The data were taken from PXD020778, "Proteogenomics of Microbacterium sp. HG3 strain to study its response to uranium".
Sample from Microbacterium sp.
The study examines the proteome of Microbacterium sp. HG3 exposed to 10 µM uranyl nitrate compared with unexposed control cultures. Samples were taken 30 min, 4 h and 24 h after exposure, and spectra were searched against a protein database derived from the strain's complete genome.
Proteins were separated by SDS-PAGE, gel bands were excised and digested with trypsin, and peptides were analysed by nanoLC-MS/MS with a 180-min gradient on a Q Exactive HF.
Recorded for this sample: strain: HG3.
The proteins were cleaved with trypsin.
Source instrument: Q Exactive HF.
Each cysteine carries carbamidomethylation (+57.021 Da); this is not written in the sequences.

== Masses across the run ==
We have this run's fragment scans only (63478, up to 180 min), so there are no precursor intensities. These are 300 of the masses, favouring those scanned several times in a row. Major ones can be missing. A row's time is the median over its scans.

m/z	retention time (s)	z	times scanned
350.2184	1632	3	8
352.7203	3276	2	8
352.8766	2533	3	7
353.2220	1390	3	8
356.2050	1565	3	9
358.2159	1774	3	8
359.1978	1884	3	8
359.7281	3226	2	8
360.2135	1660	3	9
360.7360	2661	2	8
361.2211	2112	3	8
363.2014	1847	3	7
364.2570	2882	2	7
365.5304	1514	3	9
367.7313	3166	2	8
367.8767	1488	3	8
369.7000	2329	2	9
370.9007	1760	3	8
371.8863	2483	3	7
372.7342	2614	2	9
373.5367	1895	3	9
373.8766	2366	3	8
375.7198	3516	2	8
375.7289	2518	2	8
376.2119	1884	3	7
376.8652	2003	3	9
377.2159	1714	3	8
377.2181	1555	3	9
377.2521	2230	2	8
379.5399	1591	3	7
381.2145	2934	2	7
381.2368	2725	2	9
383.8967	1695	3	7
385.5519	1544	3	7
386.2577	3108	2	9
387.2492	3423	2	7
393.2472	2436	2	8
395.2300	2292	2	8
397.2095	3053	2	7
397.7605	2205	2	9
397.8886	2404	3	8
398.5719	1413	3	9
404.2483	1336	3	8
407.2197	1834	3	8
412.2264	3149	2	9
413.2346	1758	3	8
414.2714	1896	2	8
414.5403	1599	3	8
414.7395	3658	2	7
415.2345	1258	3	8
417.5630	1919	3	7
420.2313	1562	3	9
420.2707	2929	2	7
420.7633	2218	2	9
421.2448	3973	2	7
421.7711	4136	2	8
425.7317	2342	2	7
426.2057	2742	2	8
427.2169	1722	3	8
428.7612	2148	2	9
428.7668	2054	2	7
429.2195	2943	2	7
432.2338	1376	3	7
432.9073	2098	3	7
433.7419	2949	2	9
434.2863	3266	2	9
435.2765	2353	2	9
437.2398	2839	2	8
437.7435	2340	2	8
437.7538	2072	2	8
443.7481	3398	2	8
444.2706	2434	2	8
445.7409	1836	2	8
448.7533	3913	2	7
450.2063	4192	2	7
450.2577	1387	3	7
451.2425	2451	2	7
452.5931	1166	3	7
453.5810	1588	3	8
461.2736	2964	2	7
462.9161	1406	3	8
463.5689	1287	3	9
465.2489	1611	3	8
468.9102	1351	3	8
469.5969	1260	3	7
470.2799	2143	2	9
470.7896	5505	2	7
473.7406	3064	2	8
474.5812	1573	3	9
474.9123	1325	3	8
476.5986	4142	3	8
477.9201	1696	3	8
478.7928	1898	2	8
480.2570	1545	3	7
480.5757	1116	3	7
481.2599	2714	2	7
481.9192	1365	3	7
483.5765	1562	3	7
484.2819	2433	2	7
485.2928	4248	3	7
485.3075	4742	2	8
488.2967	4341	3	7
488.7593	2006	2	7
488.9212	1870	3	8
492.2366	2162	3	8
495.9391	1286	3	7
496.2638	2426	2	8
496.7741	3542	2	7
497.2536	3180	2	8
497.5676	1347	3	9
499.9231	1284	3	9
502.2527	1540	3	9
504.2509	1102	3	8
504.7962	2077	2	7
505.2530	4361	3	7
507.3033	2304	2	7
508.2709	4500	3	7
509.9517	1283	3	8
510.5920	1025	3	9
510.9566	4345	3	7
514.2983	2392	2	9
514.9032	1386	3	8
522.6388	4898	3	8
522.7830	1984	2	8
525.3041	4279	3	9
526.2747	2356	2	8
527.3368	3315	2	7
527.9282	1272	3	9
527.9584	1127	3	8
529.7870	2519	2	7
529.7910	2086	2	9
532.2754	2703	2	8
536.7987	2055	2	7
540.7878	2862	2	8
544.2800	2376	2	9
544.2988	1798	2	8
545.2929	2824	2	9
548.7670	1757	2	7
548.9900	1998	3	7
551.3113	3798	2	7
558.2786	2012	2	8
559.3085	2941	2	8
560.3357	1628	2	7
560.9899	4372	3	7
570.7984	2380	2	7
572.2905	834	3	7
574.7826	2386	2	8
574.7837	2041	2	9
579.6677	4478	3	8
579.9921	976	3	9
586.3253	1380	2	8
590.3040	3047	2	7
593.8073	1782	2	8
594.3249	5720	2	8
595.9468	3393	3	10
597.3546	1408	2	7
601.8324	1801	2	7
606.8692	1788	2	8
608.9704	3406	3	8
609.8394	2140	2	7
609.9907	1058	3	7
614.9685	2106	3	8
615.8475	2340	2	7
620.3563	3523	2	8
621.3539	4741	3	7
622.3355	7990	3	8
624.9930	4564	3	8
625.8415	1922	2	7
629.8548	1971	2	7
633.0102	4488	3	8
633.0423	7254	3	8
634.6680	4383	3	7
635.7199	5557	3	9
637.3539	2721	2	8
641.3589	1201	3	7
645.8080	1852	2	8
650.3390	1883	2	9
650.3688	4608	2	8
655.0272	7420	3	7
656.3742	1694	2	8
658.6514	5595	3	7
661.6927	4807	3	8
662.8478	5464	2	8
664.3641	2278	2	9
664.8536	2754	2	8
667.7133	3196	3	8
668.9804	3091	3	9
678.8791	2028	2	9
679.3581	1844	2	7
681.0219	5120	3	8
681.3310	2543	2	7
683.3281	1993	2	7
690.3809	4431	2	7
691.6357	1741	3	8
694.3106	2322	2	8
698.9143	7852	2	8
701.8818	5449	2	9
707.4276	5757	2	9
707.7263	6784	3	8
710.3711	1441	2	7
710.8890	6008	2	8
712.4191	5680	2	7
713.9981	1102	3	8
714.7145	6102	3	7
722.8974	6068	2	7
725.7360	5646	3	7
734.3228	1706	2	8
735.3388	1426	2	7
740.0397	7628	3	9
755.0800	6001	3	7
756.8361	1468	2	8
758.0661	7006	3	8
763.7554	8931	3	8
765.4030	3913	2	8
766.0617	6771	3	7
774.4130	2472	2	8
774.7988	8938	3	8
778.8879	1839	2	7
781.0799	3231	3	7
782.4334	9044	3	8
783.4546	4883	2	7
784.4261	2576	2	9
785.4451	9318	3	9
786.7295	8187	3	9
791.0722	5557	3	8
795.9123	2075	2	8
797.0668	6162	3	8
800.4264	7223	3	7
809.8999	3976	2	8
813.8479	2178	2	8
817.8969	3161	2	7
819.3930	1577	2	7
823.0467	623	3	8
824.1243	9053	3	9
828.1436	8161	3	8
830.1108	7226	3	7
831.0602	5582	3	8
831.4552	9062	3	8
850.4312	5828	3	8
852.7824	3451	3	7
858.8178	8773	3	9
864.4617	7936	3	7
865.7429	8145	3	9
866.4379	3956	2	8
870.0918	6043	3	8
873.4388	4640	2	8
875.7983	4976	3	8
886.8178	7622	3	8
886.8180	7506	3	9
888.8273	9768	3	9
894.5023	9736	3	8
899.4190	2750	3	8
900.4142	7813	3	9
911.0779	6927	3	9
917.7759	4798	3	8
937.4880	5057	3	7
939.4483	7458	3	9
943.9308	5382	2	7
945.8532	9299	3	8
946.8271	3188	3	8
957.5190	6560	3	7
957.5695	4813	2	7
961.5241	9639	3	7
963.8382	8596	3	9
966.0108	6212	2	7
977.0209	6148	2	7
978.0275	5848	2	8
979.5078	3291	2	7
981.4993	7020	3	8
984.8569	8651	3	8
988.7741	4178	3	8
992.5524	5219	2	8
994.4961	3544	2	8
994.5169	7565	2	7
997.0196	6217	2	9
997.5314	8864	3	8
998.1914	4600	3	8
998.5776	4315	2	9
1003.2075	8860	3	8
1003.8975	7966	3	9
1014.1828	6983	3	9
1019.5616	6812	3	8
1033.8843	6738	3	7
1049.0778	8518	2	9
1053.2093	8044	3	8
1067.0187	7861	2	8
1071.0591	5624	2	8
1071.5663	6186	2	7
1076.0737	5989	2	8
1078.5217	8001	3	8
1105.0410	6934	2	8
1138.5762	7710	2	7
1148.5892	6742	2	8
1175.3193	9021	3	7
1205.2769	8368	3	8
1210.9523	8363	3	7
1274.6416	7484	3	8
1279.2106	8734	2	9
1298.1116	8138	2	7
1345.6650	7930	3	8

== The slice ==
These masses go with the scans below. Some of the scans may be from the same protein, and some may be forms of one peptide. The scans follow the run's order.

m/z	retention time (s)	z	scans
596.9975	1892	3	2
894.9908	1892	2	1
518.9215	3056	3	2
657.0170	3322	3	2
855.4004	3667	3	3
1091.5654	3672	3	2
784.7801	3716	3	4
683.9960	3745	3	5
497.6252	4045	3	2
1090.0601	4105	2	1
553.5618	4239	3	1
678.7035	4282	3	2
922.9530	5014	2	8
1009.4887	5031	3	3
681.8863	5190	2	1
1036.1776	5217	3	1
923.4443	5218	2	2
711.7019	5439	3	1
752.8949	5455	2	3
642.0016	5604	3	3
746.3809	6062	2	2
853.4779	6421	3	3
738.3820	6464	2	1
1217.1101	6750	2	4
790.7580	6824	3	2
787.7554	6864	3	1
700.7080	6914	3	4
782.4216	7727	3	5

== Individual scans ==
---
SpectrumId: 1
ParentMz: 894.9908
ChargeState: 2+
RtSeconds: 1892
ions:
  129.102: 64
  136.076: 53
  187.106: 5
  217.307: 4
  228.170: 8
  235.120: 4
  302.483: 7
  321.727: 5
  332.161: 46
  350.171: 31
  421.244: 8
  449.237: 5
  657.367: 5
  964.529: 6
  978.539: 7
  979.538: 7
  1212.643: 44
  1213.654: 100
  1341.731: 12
Interpreted peaks: {"978.539": "y9+", "1212.643": "y11+", "187.106": "b2+", "350.171": "b3+", "449.237": "b4+", "332.161": "b3-H2O+", "657.367": "b6-NH3+", "421.244": "a4+", "228.170": "VK internal", "235.120": "PH internal", "136.076": "immonium Y", "979.538": "y9+ isotope"}
Candidate: VSYVKPHGALYNTIAR
P(correct): 0.90

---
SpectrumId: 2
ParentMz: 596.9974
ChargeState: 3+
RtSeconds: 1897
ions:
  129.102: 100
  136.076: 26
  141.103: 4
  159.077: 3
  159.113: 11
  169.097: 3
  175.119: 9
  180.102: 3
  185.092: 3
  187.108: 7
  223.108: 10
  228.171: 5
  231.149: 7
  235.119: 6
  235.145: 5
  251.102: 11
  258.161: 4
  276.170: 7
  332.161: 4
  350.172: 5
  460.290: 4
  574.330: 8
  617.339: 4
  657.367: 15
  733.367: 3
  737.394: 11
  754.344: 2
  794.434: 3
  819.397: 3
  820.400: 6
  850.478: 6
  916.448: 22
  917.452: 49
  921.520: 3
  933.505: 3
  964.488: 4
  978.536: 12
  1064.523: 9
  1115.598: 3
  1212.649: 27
The same neutral mass as scan 1, in a different charge state and at about the same time. Recurring here: that scan's b2+, b3+, y9+ and y11+.
Interpreted peaks: {"175.119": "y1+", "460.290": "y4+", "574.330": "y5+", "737.394": "y6+", "850.478": "y7+", "921.520": "y8+", "978.536": "y9+", "1115.598": "y10+", "1212.649": "y11+", "187.108": "b2+", "350.172": "b3+", "169.097": "b2-H2O+", "332.161": "b3-H2O+", "657.367": "b6-NH3+", "159.113": "a2+", "136.076": "immonium Y"}
Candidate: VSYVKPHGALYNTIAR
P(correct): 0.99

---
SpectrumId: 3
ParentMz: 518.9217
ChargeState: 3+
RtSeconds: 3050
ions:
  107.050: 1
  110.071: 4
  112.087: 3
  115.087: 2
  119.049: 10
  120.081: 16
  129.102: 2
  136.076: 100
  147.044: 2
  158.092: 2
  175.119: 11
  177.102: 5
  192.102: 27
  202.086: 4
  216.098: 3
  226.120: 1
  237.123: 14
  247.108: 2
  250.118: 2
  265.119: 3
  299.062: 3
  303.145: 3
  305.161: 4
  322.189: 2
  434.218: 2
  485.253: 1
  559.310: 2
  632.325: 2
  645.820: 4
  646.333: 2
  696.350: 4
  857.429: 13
Interpreted peaks: {"175.119": "y1+", "322.189": "y2+", "485.253": "y3+", "632.325": "y4+", "857.429": "y6+", "645.820": "y9++", "696.350": "y10++", "265.119": "b2+", "158.092": "y1-NH3+", "305.161": "y2-NH3+", "247.108": "b2-H2O+", "237.123": "a2+", "216.098": "TN internal", "226.120": "PQ internal", "434.218": "NYR internal", "112.087": "immonium R-NH3", "120.081": "immonium F", "136.076": "immonium Y"}
Candidate: YTNYRPQFYFR
P(correct): 0.99

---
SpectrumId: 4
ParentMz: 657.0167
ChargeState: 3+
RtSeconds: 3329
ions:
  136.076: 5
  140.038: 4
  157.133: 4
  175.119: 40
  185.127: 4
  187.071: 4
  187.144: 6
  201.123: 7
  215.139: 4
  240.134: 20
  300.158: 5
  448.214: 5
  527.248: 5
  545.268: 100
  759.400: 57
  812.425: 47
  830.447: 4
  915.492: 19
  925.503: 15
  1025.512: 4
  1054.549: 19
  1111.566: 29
Interpreted peaks: {"175.119": "y1+", "448.214": "y4+", "545.268": "y5+", "759.400": "y7+", "915.492": "y9+", "812.425": "b7+", "925.503": "b8+", "1054.549": "b9+", "1111.566": "b10+", "527.248": "y5-H2O+", "187.071": "DA internal", "187.144": "TL-CO internal", "201.123": "VT internal", "215.139": "TL internal", "300.158": "ADL internal"}
Candidate: LLRQDADLEGVTLPASDR
P(correct): 0.90

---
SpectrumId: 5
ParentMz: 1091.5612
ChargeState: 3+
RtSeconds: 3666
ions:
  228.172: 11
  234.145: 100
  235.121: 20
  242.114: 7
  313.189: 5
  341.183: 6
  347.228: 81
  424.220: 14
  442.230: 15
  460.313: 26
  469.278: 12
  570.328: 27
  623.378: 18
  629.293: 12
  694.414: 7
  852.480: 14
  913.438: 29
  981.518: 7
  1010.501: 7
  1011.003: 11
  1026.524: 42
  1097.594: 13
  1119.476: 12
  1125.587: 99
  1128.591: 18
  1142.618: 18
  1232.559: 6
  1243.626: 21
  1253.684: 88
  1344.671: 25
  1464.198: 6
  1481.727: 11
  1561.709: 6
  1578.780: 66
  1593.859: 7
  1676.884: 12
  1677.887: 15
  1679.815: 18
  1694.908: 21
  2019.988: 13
Interpreted peaks: {"234.145": "y2+", "347.228": "y3+", "460.313": "y4+", "623.378": "y5+", "694.414": "y6+", "852.480": "y8+", "981.518": "y9+", "1128.591": "y10+", "1243.626": "y11+", "1344.671": "y12+", "1481.727": "y13+", "1578.780": "y14+", "1679.815": "y15+", "2019.988": "y19+", "1010.501": "y19++", "629.293": "b5+", "913.438": "b8+", "1026.524": "b9+", "1125.587": "b10+", "1253.684": "b11+", "1593.859": "b15+", "1694.908": "b16+", "1676.884": "b16-H2O+", "1677.887": "b16-NH3+", "1097.594": "a10+", "228.172": "VK internal", "242.114": "PGS internal", "341.183": "PGSV internal", "442.230": "PGSVT internal", "1011.003": "y19++ isotope"}
Candidate: EDVERGQVIVKPGSVTPHTDFEGTAYILSK
P(correct): 0.99

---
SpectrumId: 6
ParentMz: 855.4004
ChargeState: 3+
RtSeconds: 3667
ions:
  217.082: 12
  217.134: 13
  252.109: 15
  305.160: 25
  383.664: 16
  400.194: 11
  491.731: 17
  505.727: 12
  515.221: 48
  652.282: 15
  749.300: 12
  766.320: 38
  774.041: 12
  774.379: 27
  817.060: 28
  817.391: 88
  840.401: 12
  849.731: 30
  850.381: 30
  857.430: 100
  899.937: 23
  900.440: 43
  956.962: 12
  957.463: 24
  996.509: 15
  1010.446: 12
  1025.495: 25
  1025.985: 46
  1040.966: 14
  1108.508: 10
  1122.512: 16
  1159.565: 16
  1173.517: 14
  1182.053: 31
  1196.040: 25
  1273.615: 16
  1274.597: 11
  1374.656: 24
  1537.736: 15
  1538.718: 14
Interpreted peaks: {"857.430": "y6+", "899.937": "y13++", "956.962": "y14++", "1025.495": "y15++", "774.041": "y18+++", "817.060": "y19+++", "515.221": "b5+", "652.282": "b6+", "766.320": "b7+", "383.664": "b7++", "1010.446": "b9+", "505.727": "b9++", "1173.517": "b10+", "305.160": "y2-NH3+", "840.401": "y6-NH3+", "996.509": "y7-NH3+", "1159.565": "y8-NH3+", "1273.615": "y9-NH3+", "1374.656": "y10-NH3+", "1537.736": "y11-NH3+", "749.300": "b7-NH3+", "217.082": "a2+", "849.731": "precursor-NH3+++", "252.109": "HN internal", "400.194": "EGGR internal", "774.379": "y18+++ isotope", "900.440": "y13++ isotope", "957.463": "y14++ isotope"}
Candidate: DEGGRHNPFYTNYRPQFYFR
P(correct): 0.90

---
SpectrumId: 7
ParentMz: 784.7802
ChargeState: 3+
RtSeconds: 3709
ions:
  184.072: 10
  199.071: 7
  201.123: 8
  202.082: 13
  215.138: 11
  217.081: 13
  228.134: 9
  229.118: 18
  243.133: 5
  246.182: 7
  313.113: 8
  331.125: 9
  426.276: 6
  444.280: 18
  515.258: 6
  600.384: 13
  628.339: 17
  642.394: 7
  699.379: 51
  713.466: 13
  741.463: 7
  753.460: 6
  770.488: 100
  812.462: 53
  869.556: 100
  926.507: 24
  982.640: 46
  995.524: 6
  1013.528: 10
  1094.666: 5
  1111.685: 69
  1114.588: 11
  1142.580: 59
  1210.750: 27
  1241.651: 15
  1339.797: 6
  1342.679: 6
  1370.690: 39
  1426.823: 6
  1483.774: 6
Interpreted peaks: {"246.182": "y2+", "444.280": "y4+", "600.384": "y5+", "713.466": "y6+", "770.488": "y7+", "869.556": "y8+", "982.640": "y9+", "1111.685": "y10+", "1210.750": "y11+", "1339.797": "y12+", "1426.823": "y13+", "515.258": "b5+", "628.339": "b6+", "699.379": "b7+", "812.462": "b8+", "926.507": "b9+", "1013.528": "b10+", "1142.580": "b11+", "1241.651": "b12+", "1370.690": "b13+", "1483.774": "b14+", "426.276": "y4-H2O+", "753.460": "y7-NH3+", "1094.666": "y10-NH3+", "995.524": "b10-H2O+", "1114.588": "a11+", "184.072": "NS-H2O internal", "199.071": "SE-H2O internal", "201.123": "TV internal", "202.082": "NS internal", "215.138": "TL internal", "217.081": "SE internal", "228.134": "IN internal", "229.118": "EV internal", "243.133": "EI internal", "313.113": "NSE-H2O internal", "331.125": "NSE internal"}
Candidate: AERGTLAINSEVEIVGLRPTVK
P(correct): 0.99

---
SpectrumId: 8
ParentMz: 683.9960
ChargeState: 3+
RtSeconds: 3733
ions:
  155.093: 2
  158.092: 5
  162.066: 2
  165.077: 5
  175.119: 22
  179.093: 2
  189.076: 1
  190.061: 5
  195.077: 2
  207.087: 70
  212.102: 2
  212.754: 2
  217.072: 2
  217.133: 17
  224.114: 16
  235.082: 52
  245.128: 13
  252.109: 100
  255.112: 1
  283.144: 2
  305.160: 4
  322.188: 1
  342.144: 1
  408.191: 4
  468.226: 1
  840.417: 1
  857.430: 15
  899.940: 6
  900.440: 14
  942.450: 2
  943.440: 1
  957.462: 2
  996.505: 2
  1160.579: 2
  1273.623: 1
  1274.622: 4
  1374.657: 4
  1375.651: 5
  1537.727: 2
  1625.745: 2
Relative to scan 3, this peptide measures about 495.22 Da heavier. Recurring here: that scan's y1+, y2+ and y6+.
Interpreted peaks: {"175.119": "y1+", "322.188": "y2+", "857.430": "y6+", "899.940": "y13++", "252.109": "b2+", "158.092": "y1-NH3+", "305.160": "y2-NH3+", "468.226": "y3-NH3+", "996.505": "y7-NH3+", "1374.657": "y10-NH3+", "1537.727": "y11-NH3+", "235.082": "b2-NH3+", "224.114": "a2+", "212.102": "NP internal", "217.133": "PF-CO internal", "245.128": "PF internal", "408.191": "PFY internal", "1375.651": "y10-NH3+ isotope"}
Candidate: HNPFYTNYRPQFYFR
P(correct): 0.90

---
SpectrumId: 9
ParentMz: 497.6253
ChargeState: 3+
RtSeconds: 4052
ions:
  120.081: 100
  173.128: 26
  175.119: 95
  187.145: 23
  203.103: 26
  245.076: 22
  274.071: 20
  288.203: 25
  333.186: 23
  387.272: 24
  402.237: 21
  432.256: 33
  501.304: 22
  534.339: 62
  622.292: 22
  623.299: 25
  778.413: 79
Interpreted peaks: {"175.119": "y1+", "288.203": "y2+", "387.272": "y3+", "534.339": "y4+", "778.413": "y6+", "402.237": "b4+", "501.304": "b5+", "203.103": "TT internal", "245.076": "DE internal", "120.081": "immonium F"}
Candidate: KTTAVIVDEFVLR
P(correct): 0.99

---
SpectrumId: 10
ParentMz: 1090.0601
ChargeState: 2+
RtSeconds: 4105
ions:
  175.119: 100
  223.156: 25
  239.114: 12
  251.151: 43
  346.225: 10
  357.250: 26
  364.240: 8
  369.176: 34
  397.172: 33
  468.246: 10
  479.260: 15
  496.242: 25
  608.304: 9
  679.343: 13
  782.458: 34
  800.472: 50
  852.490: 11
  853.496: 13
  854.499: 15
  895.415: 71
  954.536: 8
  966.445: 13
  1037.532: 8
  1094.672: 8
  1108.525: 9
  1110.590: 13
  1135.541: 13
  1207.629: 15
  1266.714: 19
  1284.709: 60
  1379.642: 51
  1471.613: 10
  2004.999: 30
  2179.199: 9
Interpreted peaks: {"175.119": "y1+", "800.472": "y7+", "1284.709": "y13+", "251.151": "b2+", "479.260": "b4+", "608.304": "b5+", "679.343": "b6+", "895.415": "b8+", "966.445": "b9+", "1108.525": "b11+", "1379.642": "b14+", "2004.999": "b20+", "782.458": "y7-H2O+", "346.225": "b3-H2O+", "223.156": "a2+"}
Candidate: HLIDEATDAAAVGDLAGLRDR
P(correct): 0.99

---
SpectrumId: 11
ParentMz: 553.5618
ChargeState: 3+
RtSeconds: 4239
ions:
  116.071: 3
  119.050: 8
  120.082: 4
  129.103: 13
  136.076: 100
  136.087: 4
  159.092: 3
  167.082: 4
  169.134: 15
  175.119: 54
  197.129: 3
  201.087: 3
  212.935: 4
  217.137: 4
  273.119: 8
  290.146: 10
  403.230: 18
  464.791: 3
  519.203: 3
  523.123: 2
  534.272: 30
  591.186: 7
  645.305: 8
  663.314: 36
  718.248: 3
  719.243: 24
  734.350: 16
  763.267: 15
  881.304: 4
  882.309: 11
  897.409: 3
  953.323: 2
Interpreted peaks: none
Candidate: unidentified

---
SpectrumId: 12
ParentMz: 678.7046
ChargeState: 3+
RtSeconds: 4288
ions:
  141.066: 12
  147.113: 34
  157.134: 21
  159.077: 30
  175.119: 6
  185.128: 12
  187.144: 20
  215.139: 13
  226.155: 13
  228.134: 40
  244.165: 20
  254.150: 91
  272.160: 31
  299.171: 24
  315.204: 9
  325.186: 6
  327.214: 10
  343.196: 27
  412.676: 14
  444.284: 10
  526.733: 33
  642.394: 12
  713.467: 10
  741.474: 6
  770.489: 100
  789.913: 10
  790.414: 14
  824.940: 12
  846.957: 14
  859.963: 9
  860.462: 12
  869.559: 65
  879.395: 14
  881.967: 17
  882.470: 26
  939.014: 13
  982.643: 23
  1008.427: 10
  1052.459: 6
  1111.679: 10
Compared with scan 7, the neutral mass is about 318.23 Da lighter. Shared peaks include scan 7's y4+, y6+, y7+, y8+, y9+ and y10+. Shifted by that mass: scan 7's b13+ to 1052.459 (b10+ here).
Interpreted peaks: {"147.113": "y1+", "444.284": "y4+", "713.467": "y6+", "770.489": "y7+", "869.559": "y8+", "982.643": "y9+", "1111.679": "y10+", "789.913": "y14++", "881.967": "y16++", "159.077": "b2+", "272.160": "b3+", "343.196": "b4+", "1052.459": "b10+", "141.066": "b2-H2O+", "254.150": "b3-H2O+", "325.186": "b4-H2O+", "244.165": "a3+", "315.204": "a4+", "157.134": "LA-CO internal", "185.128": "LA internal", "187.144": "TL-CO internal", "215.139": "TL internal", "228.134": "IN internal", "299.171": "AIN internal", "327.214": "GLR internal", "790.414": "y14++ isotope", "882.470": "y16++ isotope"}
Candidate: GTLAINSEVEIVGLRPTVK with a potassium ion in place of a proton (+37.956 Da); the site is not settled
P(correct): 0.90

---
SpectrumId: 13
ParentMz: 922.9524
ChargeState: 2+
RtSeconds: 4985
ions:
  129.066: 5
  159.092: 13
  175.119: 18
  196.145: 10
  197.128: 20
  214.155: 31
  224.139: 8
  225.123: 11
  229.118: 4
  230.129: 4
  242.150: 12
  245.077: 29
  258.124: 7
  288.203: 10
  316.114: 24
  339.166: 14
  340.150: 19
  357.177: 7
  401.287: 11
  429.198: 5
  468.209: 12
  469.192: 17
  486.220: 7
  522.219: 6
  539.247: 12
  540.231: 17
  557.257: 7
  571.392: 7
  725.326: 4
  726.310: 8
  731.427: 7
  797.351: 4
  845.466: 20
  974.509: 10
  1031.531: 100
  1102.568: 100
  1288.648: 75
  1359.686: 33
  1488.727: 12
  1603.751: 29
Interpreted peaks: {"175.119": "y1+", "288.203": "y2+", "401.287": "y3+", "571.392": "y5+", "731.427": "y6+", "845.466": "y7+", "974.509": "y8+", "1031.531": "y9+", "1102.568": "y10+", "1288.648": "y11+", "1359.686": "y12+", "1488.727": "y13+", "1603.751": "y14+", "242.150": "b2+", "357.177": "b3+", "486.220": "b4+", "557.257": "b5+", "224.139": "b2-H2O+", "225.123": "b2-NH3+", "339.166": "b3-H2O+", "340.150": "b3-NH3+", "468.209": "b4-H2O+", "469.192": "b4-NH3+", "539.247": "b5-H2O+", "540.231": "b5-NH3+", "725.326": "b6-H2O+", "726.310": "b6-NH3+", "797.351": "b7-NH3+", "214.155": "a2+", "129.066": "AG internal", "229.118": "LD internal", "230.129": "AW-CO internal", "245.077": "DE internal", "258.124": "AW internal", "316.114": "DEA internal", "429.198": "LDEA internal", "159.092": "immonium W"}
Candidate: QLDEAWAGENCGLLLR
P(correct): 0.99

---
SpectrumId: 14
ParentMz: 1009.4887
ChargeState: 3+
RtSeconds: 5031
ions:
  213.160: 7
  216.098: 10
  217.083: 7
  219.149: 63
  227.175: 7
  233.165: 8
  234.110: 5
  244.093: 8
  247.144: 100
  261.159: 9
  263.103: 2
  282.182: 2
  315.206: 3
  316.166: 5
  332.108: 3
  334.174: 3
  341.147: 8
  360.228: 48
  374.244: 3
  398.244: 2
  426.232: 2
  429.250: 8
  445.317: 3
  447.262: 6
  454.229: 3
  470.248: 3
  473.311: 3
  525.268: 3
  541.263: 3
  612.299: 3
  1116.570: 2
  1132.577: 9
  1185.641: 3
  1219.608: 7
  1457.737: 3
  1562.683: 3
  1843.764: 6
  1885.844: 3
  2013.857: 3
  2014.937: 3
Interpreted peaks: {"234.110": "y2+", "1562.683": "y16+", "1843.764": "y19+", "2013.857": "y21+", "247.144": "b2+", "360.228": "b3+", "473.311": "b4+", "216.098": "y2-H2O+", "217.083": "y2-NH3+", "332.108": "y3-NH3+", "219.149": "a2+", "445.317": "a4+", "227.175": "LL internal", "233.165": "FL-CO internal", "244.093": "EN internal", "261.159": "FL internal", "263.103": "FD internal", "341.147": "PEN internal", "374.244": "FLL internal", "454.229": "PENI internal", "525.268": "PENIA internal"}
Candidate: VFLLSPENIAVSGHGGIAHADAESASFDQS
P(correct): 0.60

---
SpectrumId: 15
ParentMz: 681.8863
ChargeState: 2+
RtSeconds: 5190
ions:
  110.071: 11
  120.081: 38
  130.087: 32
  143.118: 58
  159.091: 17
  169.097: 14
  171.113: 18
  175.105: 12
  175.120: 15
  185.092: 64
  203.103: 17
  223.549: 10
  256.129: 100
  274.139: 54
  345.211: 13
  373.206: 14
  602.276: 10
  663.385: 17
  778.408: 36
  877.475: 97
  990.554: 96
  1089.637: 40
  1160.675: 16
Against scan 9, this peptide measures about 128.10 Da lighter. Shared peaks include scan 9's y1+ and y6+. Shifted by that mass: that scan's b4+ to 274.139 (b3+ here), b5+ to 373.206 (b4+ here).
Interpreted peaks: {"175.120": "y1+", "663.385": "y5+", "778.408": "y6+", "877.475": "y7+", "990.554": "y8+", "1089.637": "y9+", "1160.675": "y10+", "203.103": "b2+", "274.139": "b3+", "373.206": "b4+", "185.092": "b2-H2O+", "256.129": "b3-H2O+", "175.105": "a2+", "345.211": "a4+", "143.118": "AV-CO internal", "171.113": "AV internal", "120.081": "immonium F"}
Candidate: TTAVIVDEFVLR
P(correct): 0.99

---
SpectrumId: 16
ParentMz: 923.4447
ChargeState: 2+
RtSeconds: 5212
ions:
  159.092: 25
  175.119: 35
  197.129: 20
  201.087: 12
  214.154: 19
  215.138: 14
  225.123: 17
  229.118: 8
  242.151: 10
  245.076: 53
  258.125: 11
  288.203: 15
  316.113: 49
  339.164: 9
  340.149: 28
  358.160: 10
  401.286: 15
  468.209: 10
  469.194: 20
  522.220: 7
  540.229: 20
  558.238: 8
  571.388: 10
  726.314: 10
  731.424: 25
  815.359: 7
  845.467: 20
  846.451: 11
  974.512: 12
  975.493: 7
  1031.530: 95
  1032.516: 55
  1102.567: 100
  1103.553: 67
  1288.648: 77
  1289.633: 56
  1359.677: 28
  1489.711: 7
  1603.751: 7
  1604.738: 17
Relative to scan 13, the neutral mass is about 0.98 Da heavier. Recurring here: scan 13's y6+, y7+, y8+, y9+, y10+, y11+, y12+ and y14+. Moved by the same mass: that scan's b3+ to 358.160, b5+ to 558.238.
Interpreted peaks: {"175.119": "y1+", "288.203": "y2+", "401.286": "y3+", "571.388": "y5+", "731.424": "y6+", "845.467": "y7+", "974.512": "y8+", "1031.530": "y9+", "1102.567": "y10+", "1288.648": "y11+", "1359.677": "y12+", "1603.751": "y14+", "358.160": "b3+", "558.238": "b5+", "815.359": "b7+", "225.123": "b2-H2O+", "340.149": "b3-H2O+", "469.194": "b4-H2O+", "540.229": "b5-H2O+", "726.314": "b6-H2O+", "215.138": "a2+", "201.087": "EA internal", "229.118": "LD internal", "245.076": "DE internal", "258.125": "AW internal", "316.113": "DEA internal", "159.092": "immonium W"}
Candidate: Q[Deamidated]LDEAWAGENCGLLLR
P(correct): 0.85

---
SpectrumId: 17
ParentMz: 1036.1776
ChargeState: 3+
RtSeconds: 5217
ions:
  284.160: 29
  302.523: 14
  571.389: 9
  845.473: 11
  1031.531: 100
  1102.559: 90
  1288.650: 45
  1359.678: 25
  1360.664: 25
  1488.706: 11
Interpreted peaks: {"571.389": "y5+", "845.473": "y7+", "1031.531": "y9+", "1102.559": "y10+", "1288.650": "y11+", "1359.678": "y12+", "1488.706": "y13+", "284.160": "b3-H2O+"}
Candidate: TTVTGIEM[Oxidation]FHKQLDEAWAGENCGLLLR selected as M+1
P(correct): 0.90

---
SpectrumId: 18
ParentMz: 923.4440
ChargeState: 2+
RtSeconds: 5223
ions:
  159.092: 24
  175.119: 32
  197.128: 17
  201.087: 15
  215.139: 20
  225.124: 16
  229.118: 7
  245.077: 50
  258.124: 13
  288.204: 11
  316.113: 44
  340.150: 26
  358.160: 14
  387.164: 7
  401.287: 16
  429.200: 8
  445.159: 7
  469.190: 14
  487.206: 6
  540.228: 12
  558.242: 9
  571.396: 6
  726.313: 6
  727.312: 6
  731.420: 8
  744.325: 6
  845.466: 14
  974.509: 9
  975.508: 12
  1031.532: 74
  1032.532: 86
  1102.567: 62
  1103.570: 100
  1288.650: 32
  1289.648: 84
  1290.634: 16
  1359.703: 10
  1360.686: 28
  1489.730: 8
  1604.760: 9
Same precursor as scan 16 and at about the same time. Shared peaks include that scan's y3+, y5+, y6+, y7+, y8+, y9+, y10+ and y11+.
Interpreted peaks: {"175.119": "y1+", "288.204": "y2+", "401.287": "y3+", "571.396": "y5+", "731.420": "y6+", "845.466": "y7+", "974.509": "y8+", "1031.532": "y9+", "1102.567": "y10+", "1288.650": "y11+", "358.160": "b3+", "487.206": "b4+", "558.242": "b5+", "744.325": "b6+", "225.124": "b2-H2O+", "340.150": "b3-H2O+", "469.190": "b4-H2O+", "540.228": "b5-H2O+", "726.313": "b6-H2O+", "215.139": "a2+", "201.087": "EA internal", "229.118": "LD internal", "245.077": "DE internal", "258.124": "AW internal", "316.113": "DEA internal", "387.164": "EAW internal", "429.200": "LDEA internal", "159.092": "immonium W", "1032.532": "y9+ isotope"}
Candidate: Q[Deamidated]LDEAWAGENCGLLLR
P(correct): 0.99

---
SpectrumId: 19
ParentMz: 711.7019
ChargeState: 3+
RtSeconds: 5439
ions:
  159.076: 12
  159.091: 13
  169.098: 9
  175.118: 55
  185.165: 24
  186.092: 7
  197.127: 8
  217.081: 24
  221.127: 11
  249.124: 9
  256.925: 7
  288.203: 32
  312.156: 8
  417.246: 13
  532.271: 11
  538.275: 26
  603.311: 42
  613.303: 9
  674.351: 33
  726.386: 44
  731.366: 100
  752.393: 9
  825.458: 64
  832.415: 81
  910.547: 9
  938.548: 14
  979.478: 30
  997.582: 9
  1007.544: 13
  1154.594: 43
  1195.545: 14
Interpreted peaks: {"175.118": "y1+", "288.203": "y2+", "417.246": "y3+", "532.271": "y4+", "603.311": "y5+", "674.351": "y6+", "731.366": "y7+", "832.415": "y8+", "979.478": "y9+", "1195.545": "y11+", "613.303": "b6+", "726.386": "b7+", "825.458": "b8+", "938.548": "b9+", "1154.594": "b11+", "752.393": "y14-NH3++", "1007.544": "b10-H2O+", "159.076": "a2+", "910.547": "a9+", "217.081": "SE internal", "221.127": "FT-CO internal", "249.124": "FT internal"}
Candidate: ADNRGVLVLSEFTGAADELR
P(correct): 0.99

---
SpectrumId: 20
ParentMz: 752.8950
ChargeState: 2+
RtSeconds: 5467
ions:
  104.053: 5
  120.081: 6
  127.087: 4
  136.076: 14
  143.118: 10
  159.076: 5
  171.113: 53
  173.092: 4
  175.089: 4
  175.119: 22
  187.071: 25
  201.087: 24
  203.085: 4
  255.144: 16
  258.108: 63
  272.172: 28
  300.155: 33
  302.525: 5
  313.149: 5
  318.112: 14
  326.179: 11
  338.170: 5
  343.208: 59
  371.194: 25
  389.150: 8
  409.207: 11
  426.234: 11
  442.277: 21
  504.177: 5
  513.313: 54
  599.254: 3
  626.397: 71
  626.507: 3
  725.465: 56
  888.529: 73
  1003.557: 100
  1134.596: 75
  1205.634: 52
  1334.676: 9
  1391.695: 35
Interpreted peaks: {"175.119": "y1+", "272.172": "y2+", "343.208": "y3+", "442.277": "y4+", "513.313": "y5+", "626.397": "y6+", "725.465": "y7+", "888.529": "y8+", "1003.557": "y9+", "1134.596": "y10+", "1205.634": "y11+", "1334.676": "y12+", "1391.695": "y13+", "171.113": "b2+", "300.155": "b3+", "371.194": "b4+", "255.144": "y2-NH3+", "326.179": "y3-NH3+", "599.254": "b6-H2O+", "143.118": "a2+", "159.076": "GE-CO internal", "173.092": "EA-CO internal", "175.089": "AM-CO internal", "187.071": "GE internal", "201.087": "EA internal", "203.085": "AM internal", "258.108": "GEA internal", "318.112": "AMD internal", "389.150": "GEAM internal", "104.053": "immonium M", "136.076": "immonium Y"}
Candidate: IGEAMDYVLAVAPR
P(correct): 0.99

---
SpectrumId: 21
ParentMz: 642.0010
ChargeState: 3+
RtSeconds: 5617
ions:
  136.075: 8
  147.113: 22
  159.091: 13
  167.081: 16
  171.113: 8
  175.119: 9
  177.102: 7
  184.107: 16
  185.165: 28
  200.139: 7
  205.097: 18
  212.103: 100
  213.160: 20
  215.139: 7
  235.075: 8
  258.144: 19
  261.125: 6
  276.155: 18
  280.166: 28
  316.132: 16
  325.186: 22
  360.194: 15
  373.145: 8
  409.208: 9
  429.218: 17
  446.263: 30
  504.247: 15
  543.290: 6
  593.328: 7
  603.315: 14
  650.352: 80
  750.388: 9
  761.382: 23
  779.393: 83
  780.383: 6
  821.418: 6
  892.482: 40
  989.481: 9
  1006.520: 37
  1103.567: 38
Interpreted peaks: {"147.113": "y1+", "276.155": "y2+", "446.263": "y4+", "593.328": "y5+", "650.352": "y6+", "779.393": "y7+", "892.482": "y8+", "1006.520": "y9+", "1103.567": "y10+", "213.160": "b2+", "360.194": "b3+", "603.315": "b6+", "750.388": "b7+", "821.418": "b8+", "258.144": "y2-H2O+", "761.382": "y7-H2O+", "989.481": "y9-NH3+", "543.290": "y10-H2O++", "429.218": "b4-H2O+", "185.165": "a2+", "171.113": "GL internal", "177.102": "GF-CO internal", "184.107": "PN-CO internal", "205.097": "GF internal", "212.103": "PN internal", "235.075": "M[Oxidation]S internal", "261.125": "LM[Oxidation] internal", "325.186": "PNI internal"}
Candidate: VLM[Oxidation]SVGFAPNIEGFGLEK
P(correct): 0.99

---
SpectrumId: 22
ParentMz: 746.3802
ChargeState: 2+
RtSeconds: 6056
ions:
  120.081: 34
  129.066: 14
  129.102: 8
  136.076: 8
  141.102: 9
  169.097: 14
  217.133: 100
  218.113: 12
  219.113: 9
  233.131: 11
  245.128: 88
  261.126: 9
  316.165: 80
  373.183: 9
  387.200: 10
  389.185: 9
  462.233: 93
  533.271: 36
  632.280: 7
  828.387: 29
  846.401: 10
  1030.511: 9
Interpreted peaks: {"218.113": "y3+", "462.233": "y5+", "533.271": "y6+", "261.126": "b2+", "389.185": "b3+", "846.401": "b8+", "129.066": "y2-H2O+", "828.387": "b8-H2O+", "233.131": "a2+", "141.102": "AP-CO internal", "169.097": "AP internal", "217.133": "PF-CO internal", "219.113": "FA internal", "245.128": "PF internal", "316.165": "APF internal", "373.183": "PFAG internal", "387.200": "APFA internal", "120.081": "immonium F"}
Candidate: M[Oxidation]LQDAGITIAPFAGA
P(correct): 0.99

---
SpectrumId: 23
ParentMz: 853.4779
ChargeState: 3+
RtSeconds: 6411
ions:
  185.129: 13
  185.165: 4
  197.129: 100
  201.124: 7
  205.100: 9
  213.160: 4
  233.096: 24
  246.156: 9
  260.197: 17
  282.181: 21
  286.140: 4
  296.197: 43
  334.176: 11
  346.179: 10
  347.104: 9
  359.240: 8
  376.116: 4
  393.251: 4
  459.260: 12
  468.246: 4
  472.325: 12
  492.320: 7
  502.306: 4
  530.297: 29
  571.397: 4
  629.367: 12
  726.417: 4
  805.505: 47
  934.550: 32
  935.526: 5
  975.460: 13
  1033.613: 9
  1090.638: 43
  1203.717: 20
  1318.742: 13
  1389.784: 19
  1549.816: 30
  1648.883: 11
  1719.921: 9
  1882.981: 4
Interpreted peaks: {"246.156": "y2+", "359.240": "y3+", "472.325": "y4+", "571.397": "y5+", "805.505": "y7+", "934.550": "y8+", "1033.613": "y9+", "1090.638": "y10+", "1203.717": "y11+", "1318.742": "y12+", "1389.784": "y13+", "1549.816": "y14+", "1648.883": "y15+", "1719.921": "y16+", "1882.981": "y17+", "185.129": "b2+", "282.181": "b3+", "459.260": "y8-NH3++", "185.165": "VL-CO internal", "197.129": "PV internal", "213.160": "VL internal", "286.140": "DLG internal", "296.197": "VPV internal", "334.176": "VYA internal", "347.104": "CAD internal", "393.251": "PVPV internal", "492.320": "PVPVV internal", "530.297": "PVVYA internal", "629.367": "PVVYAV internal"}
Candidate: AIPVPVVYAVCADLGVEPHVLLAR
P(correct): 0.99

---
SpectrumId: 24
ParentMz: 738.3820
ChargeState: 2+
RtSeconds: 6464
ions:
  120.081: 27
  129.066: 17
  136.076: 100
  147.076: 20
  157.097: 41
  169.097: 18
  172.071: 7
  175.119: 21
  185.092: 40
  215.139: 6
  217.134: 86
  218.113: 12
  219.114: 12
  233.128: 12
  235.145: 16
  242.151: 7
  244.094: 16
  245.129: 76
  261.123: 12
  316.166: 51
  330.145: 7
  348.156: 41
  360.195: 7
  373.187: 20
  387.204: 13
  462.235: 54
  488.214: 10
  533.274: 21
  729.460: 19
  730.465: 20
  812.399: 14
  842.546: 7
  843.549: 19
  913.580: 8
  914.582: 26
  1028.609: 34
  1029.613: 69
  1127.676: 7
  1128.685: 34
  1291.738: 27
Against scan 22, this peptide measures about 16.00 Da lighter. The peaks in common include that scan's y3+, y5+ and y6+. Shifted by that mass: scan 22's b2+ to 245.129, b3+ to 373.187.
Interpreted peaks: {"147.076": "y2+", "218.113": "y3+", "462.235": "y5+", "533.274": "y6+", "245.129": "b2+", "373.187": "b3+", "488.214": "b4+", "129.066": "y2-H2O+", "812.399": "b8-H2O+", "217.134": "a2+", "242.151": "AGI internal", "244.094": "DAG internal", "316.166": "APF internal", "387.204": "APFA internal", "120.081": "immonium F"}
Candidate: MLQDAGITIAPFAGA
P(correct): 0.99
Probable second peptide in the scan: SPYVDALSLLQLR (2+), giving y1+ 175.119, b2+ 185.092, b3+ 348.156, y6+ 729.460, y7+ 842.546, y8+ 913.580, y9+ 1028.609, y10+ 1127.676

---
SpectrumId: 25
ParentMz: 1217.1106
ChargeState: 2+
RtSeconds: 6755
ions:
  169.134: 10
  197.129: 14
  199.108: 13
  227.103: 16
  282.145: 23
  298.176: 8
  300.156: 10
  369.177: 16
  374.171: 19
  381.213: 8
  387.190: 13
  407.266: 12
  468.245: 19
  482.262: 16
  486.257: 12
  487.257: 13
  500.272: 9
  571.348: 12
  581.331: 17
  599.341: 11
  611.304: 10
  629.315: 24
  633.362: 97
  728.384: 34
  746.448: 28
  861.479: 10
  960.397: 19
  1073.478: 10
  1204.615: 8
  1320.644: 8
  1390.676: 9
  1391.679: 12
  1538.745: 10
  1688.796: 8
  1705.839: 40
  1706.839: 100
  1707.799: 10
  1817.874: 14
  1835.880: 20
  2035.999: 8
Interpreted peaks: {"407.266": "y3+", "633.362": "y5+", "746.448": "y6+", "861.479": "y7+", "1204.615": "y10+", "1390.676": "y12+", "1705.839": "y15+", "197.129": "b2+", "298.176": "b3+", "486.257": "b5+", "599.341": "b6+", "728.384": "b7+", "1688.796": "y15-NH3+", "381.213": "b4-H2O+", "468.245": "b5-H2O+", "581.331": "b6-H2O+", "169.134": "a2+", "571.348": "a6+", "199.108": "PT internal", "227.103": "EP internal", "282.145": "PTT-H2O internal", "300.156": "PTT internal", "374.171": "PEF internal", "387.190": "PTTS internal", "487.257": "IPEF internal", "500.272": "PTTSI internal", "629.315": "PTTSIE internal", "1391.679": "y12+ isotope"}
Candidate: VPTTSIEPAFADDDIDIPEFLK
P(correct): 0.99

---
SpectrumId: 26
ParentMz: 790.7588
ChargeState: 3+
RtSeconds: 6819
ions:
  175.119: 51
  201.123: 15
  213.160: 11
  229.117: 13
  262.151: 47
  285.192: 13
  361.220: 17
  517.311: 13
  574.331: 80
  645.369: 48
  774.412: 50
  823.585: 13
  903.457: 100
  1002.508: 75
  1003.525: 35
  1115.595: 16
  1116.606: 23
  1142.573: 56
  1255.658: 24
Interpreted peaks: {"175.119": "y1+", "262.151": "y2+", "361.220": "y3+", "517.311": "y5+", "574.331": "y6+", "645.369": "y7+", "774.412": "y8+", "903.457": "y9+", "1115.595": "y11+", "1142.573": "b11+", "1255.658": "b12+", "201.123": "VE-CO internal", "213.160": "LV internal", "229.117": "VE internal"}
Candidate: GLRPWDFAAGALLVEEAGGVVSR
P(correct): 0.99

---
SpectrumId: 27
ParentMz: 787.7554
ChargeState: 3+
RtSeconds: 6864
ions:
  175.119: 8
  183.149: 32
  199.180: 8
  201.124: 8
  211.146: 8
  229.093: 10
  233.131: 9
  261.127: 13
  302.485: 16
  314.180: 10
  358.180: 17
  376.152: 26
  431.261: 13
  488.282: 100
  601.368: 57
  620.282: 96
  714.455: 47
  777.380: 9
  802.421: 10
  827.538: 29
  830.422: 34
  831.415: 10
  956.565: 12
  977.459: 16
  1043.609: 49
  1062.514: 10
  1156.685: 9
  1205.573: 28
Interpreted peaks: {"431.261": "y5+", "488.282": "y6+", "601.368": "y7+", "714.455": "y8+", "827.538": "y9+", "956.565": "y10+", "1043.609": "y11+", "1156.685": "y12+", "620.282": "b5+", "830.422": "b7+", "977.459": "b8+", "1205.573": "b10+", "802.421": "a7+", "183.149": "PI-CO internal", "201.124": "LS internal", "211.146": "PI internal", "229.093": "GGGG internal", "233.131": "IM[Oxidation]-CO internal", "261.127": "IM[Oxidation] internal", "358.180": "PIM[Oxidation] internal", "376.152": "M[Oxidation]ID internal"}
Candidate: ERGYNPIM[Oxidation]IDLSELLLGGGGIK
P(correct): 0.99

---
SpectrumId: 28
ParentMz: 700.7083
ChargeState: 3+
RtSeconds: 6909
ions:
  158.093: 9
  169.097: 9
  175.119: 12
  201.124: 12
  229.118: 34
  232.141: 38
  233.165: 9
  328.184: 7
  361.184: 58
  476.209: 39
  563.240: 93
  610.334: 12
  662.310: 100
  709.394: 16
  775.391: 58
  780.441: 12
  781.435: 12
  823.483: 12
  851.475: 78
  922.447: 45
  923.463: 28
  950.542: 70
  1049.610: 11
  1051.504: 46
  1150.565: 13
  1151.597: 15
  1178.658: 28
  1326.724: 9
Interpreted peaks: {"175.119": "y1+", "232.141": "y2+", "361.184": "y3+", "476.209": "y4+", "563.240": "y5+", "662.310": "y6+", "775.391": "y7+", "922.447": "y8+", "1051.504": "y9+", "1150.565": "y10+", "610.334": "b6+", "709.394": "b7+", "780.441": "b8+", "851.475": "b9+", "950.542": "b10+", "1049.610": "b11+", "1178.658": "b12+", "158.093": "y1-NH3+", "823.483": "a9+", "169.097": "PA internal", "201.124": "VE-CO internal", "229.118": "VE internal", "328.184": "VVE internal"}
Candidate: LGRPADVAAVVEFLVSDEGR
P(correct): 0.99

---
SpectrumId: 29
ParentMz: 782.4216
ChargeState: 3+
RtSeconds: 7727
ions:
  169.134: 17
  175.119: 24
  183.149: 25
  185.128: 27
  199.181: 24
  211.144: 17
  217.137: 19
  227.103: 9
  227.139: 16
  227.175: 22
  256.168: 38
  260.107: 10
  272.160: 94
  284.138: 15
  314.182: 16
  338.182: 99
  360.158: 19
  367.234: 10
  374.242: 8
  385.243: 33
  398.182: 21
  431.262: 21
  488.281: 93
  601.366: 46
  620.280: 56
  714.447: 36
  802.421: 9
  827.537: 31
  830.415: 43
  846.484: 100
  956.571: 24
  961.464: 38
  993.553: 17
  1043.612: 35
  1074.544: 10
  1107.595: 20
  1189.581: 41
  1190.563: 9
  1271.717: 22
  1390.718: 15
Against scan 27, this peptide measures about 16.00 Da lighter. Recurring here: scan 27's b7+, y5+, y6+, y7+, y8+, y9+, y10+ and y11+. Moved by the same mass: that scan's b8+ to 961.464, b10+ to 1189.581.
Interpreted peaks: {"374.242": "y4+", "431.262": "y5+", "488.281": "y6+", "601.366": "y7+", "714.447": "y8+", "827.537": "y9+", "956.571": "y10+", "1043.612": "y11+", "1271.717": "y13+", "620.280": "b5+", "830.415": "b7+", "961.464": "b8+", "1074.544": "b9+", "1189.581": "b10+", "993.553": "y19-NH3++", "802.421": "a7+", "183.149": "PI-CO internal", "199.181": "LL-CO internal", "211.144": "PI internal", "227.175": "LL internal", "360.158": "MID internal"}
Candidate: ERGYNPIMIDLSELLLGGGGIK
P(correct): 0.99

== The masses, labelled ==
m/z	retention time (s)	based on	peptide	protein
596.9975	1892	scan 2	VSYVKPHGALYNTIAR	pxpA
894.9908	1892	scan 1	VSYVKPHGALYNTIAR	pxpA
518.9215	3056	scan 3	YTNYRPQFYFR	tuf
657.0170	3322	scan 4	LLRQDADLEGVTLPASDR	-
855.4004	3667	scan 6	DEGGRHNPFYTNYRPQFYFR	tuf
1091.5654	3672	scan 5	EDVERGQVIVKPGSVTPHTDFEGTAYILSK	tuf
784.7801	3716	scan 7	AERGTLAINSEVEIVGLRPTVK	tuf
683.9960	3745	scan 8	HNPFYTNYRPQFYFR	tuf
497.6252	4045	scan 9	KTTAVIVDEFVLR	Glycosyltransferase (A0AAD3ZZV8)
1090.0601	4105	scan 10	HLIDEATDAAAVGDLAGLRDR	-
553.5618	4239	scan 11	unlabelled	-
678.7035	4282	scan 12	GTLAINSEVEIVGLRPTVK and a potassium ion in place of a proton (+37.956 Da), position not fixed by the fragments	tuf
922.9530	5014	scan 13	QLDEAWAGENCGLLLR	tuf
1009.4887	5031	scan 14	VFLLSPENIAVSGHGGIAHADAESASFDQS (uncertain)	-
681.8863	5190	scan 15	TTAVIVDEFVLR	Glycosyltransferase (A0AAD3ZZV8)
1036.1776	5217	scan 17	TTVTGIEM[Oxidation]FHKQLDEAWAGENCGLLLR selected as M+1	tuf
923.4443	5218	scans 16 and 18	Q[Deamidated]LDEAWAGENCGLLLR	tuf
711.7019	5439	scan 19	ADNRGVLVLSEFTGAADELR	-
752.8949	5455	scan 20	IGEAMDYVLAVAPR	-
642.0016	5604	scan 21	VLM[Oxidation]SVGFAPNIEGFGLEK	-
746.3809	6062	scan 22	M[Oxidation]LQDAGITIAPFAGA	pxpA
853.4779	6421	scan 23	AIPVPVVYAVCADLGVEPHVLLAR	-
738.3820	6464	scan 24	MLQDAGITIAPFAGA	pxpA
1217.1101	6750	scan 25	VPTTSIEPAFADDDIDIPEFLK	-
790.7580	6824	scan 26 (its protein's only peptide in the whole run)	GLRPWDFAAGALLVEEAGGVVSR	Inositol-1-monophosphatase (A0AAD3X3D8) (rests on one peptide)
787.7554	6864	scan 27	ERGYNPIM[Oxidation]IDLSELLLGGGGIK	-
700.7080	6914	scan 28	LGRPADVAAVVEFLVSDEGR	-
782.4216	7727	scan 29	ERGYNPIMIDLSELLLGGGGIK	-

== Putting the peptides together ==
- Scans 1, 2, 22 and 24: 2 peptides of 5-oxoprolinase subunit A (pxpA, A0AAD3ZY45, Microbacterium maritypicum). These scans cover residues 106-121 and 240-254 of its 255 residues.
- Scans 3, 5, 6, 7, 8, 12, 13, 16, 17 and 18: 8 peptides of Elongation factor Tu (tuf, A0ACD4B3X4, Microbacterium maritypicum). These scans cover residues 234-282 and 287-336 of its 396 residues.
- Scans 9 and 15: 2 peptides of Glycosyltransferase (F6W70_05860, A0AAD3ZZV8, Microbacterium maritypicum). These scans cover residues 208-220 of its 322 residues.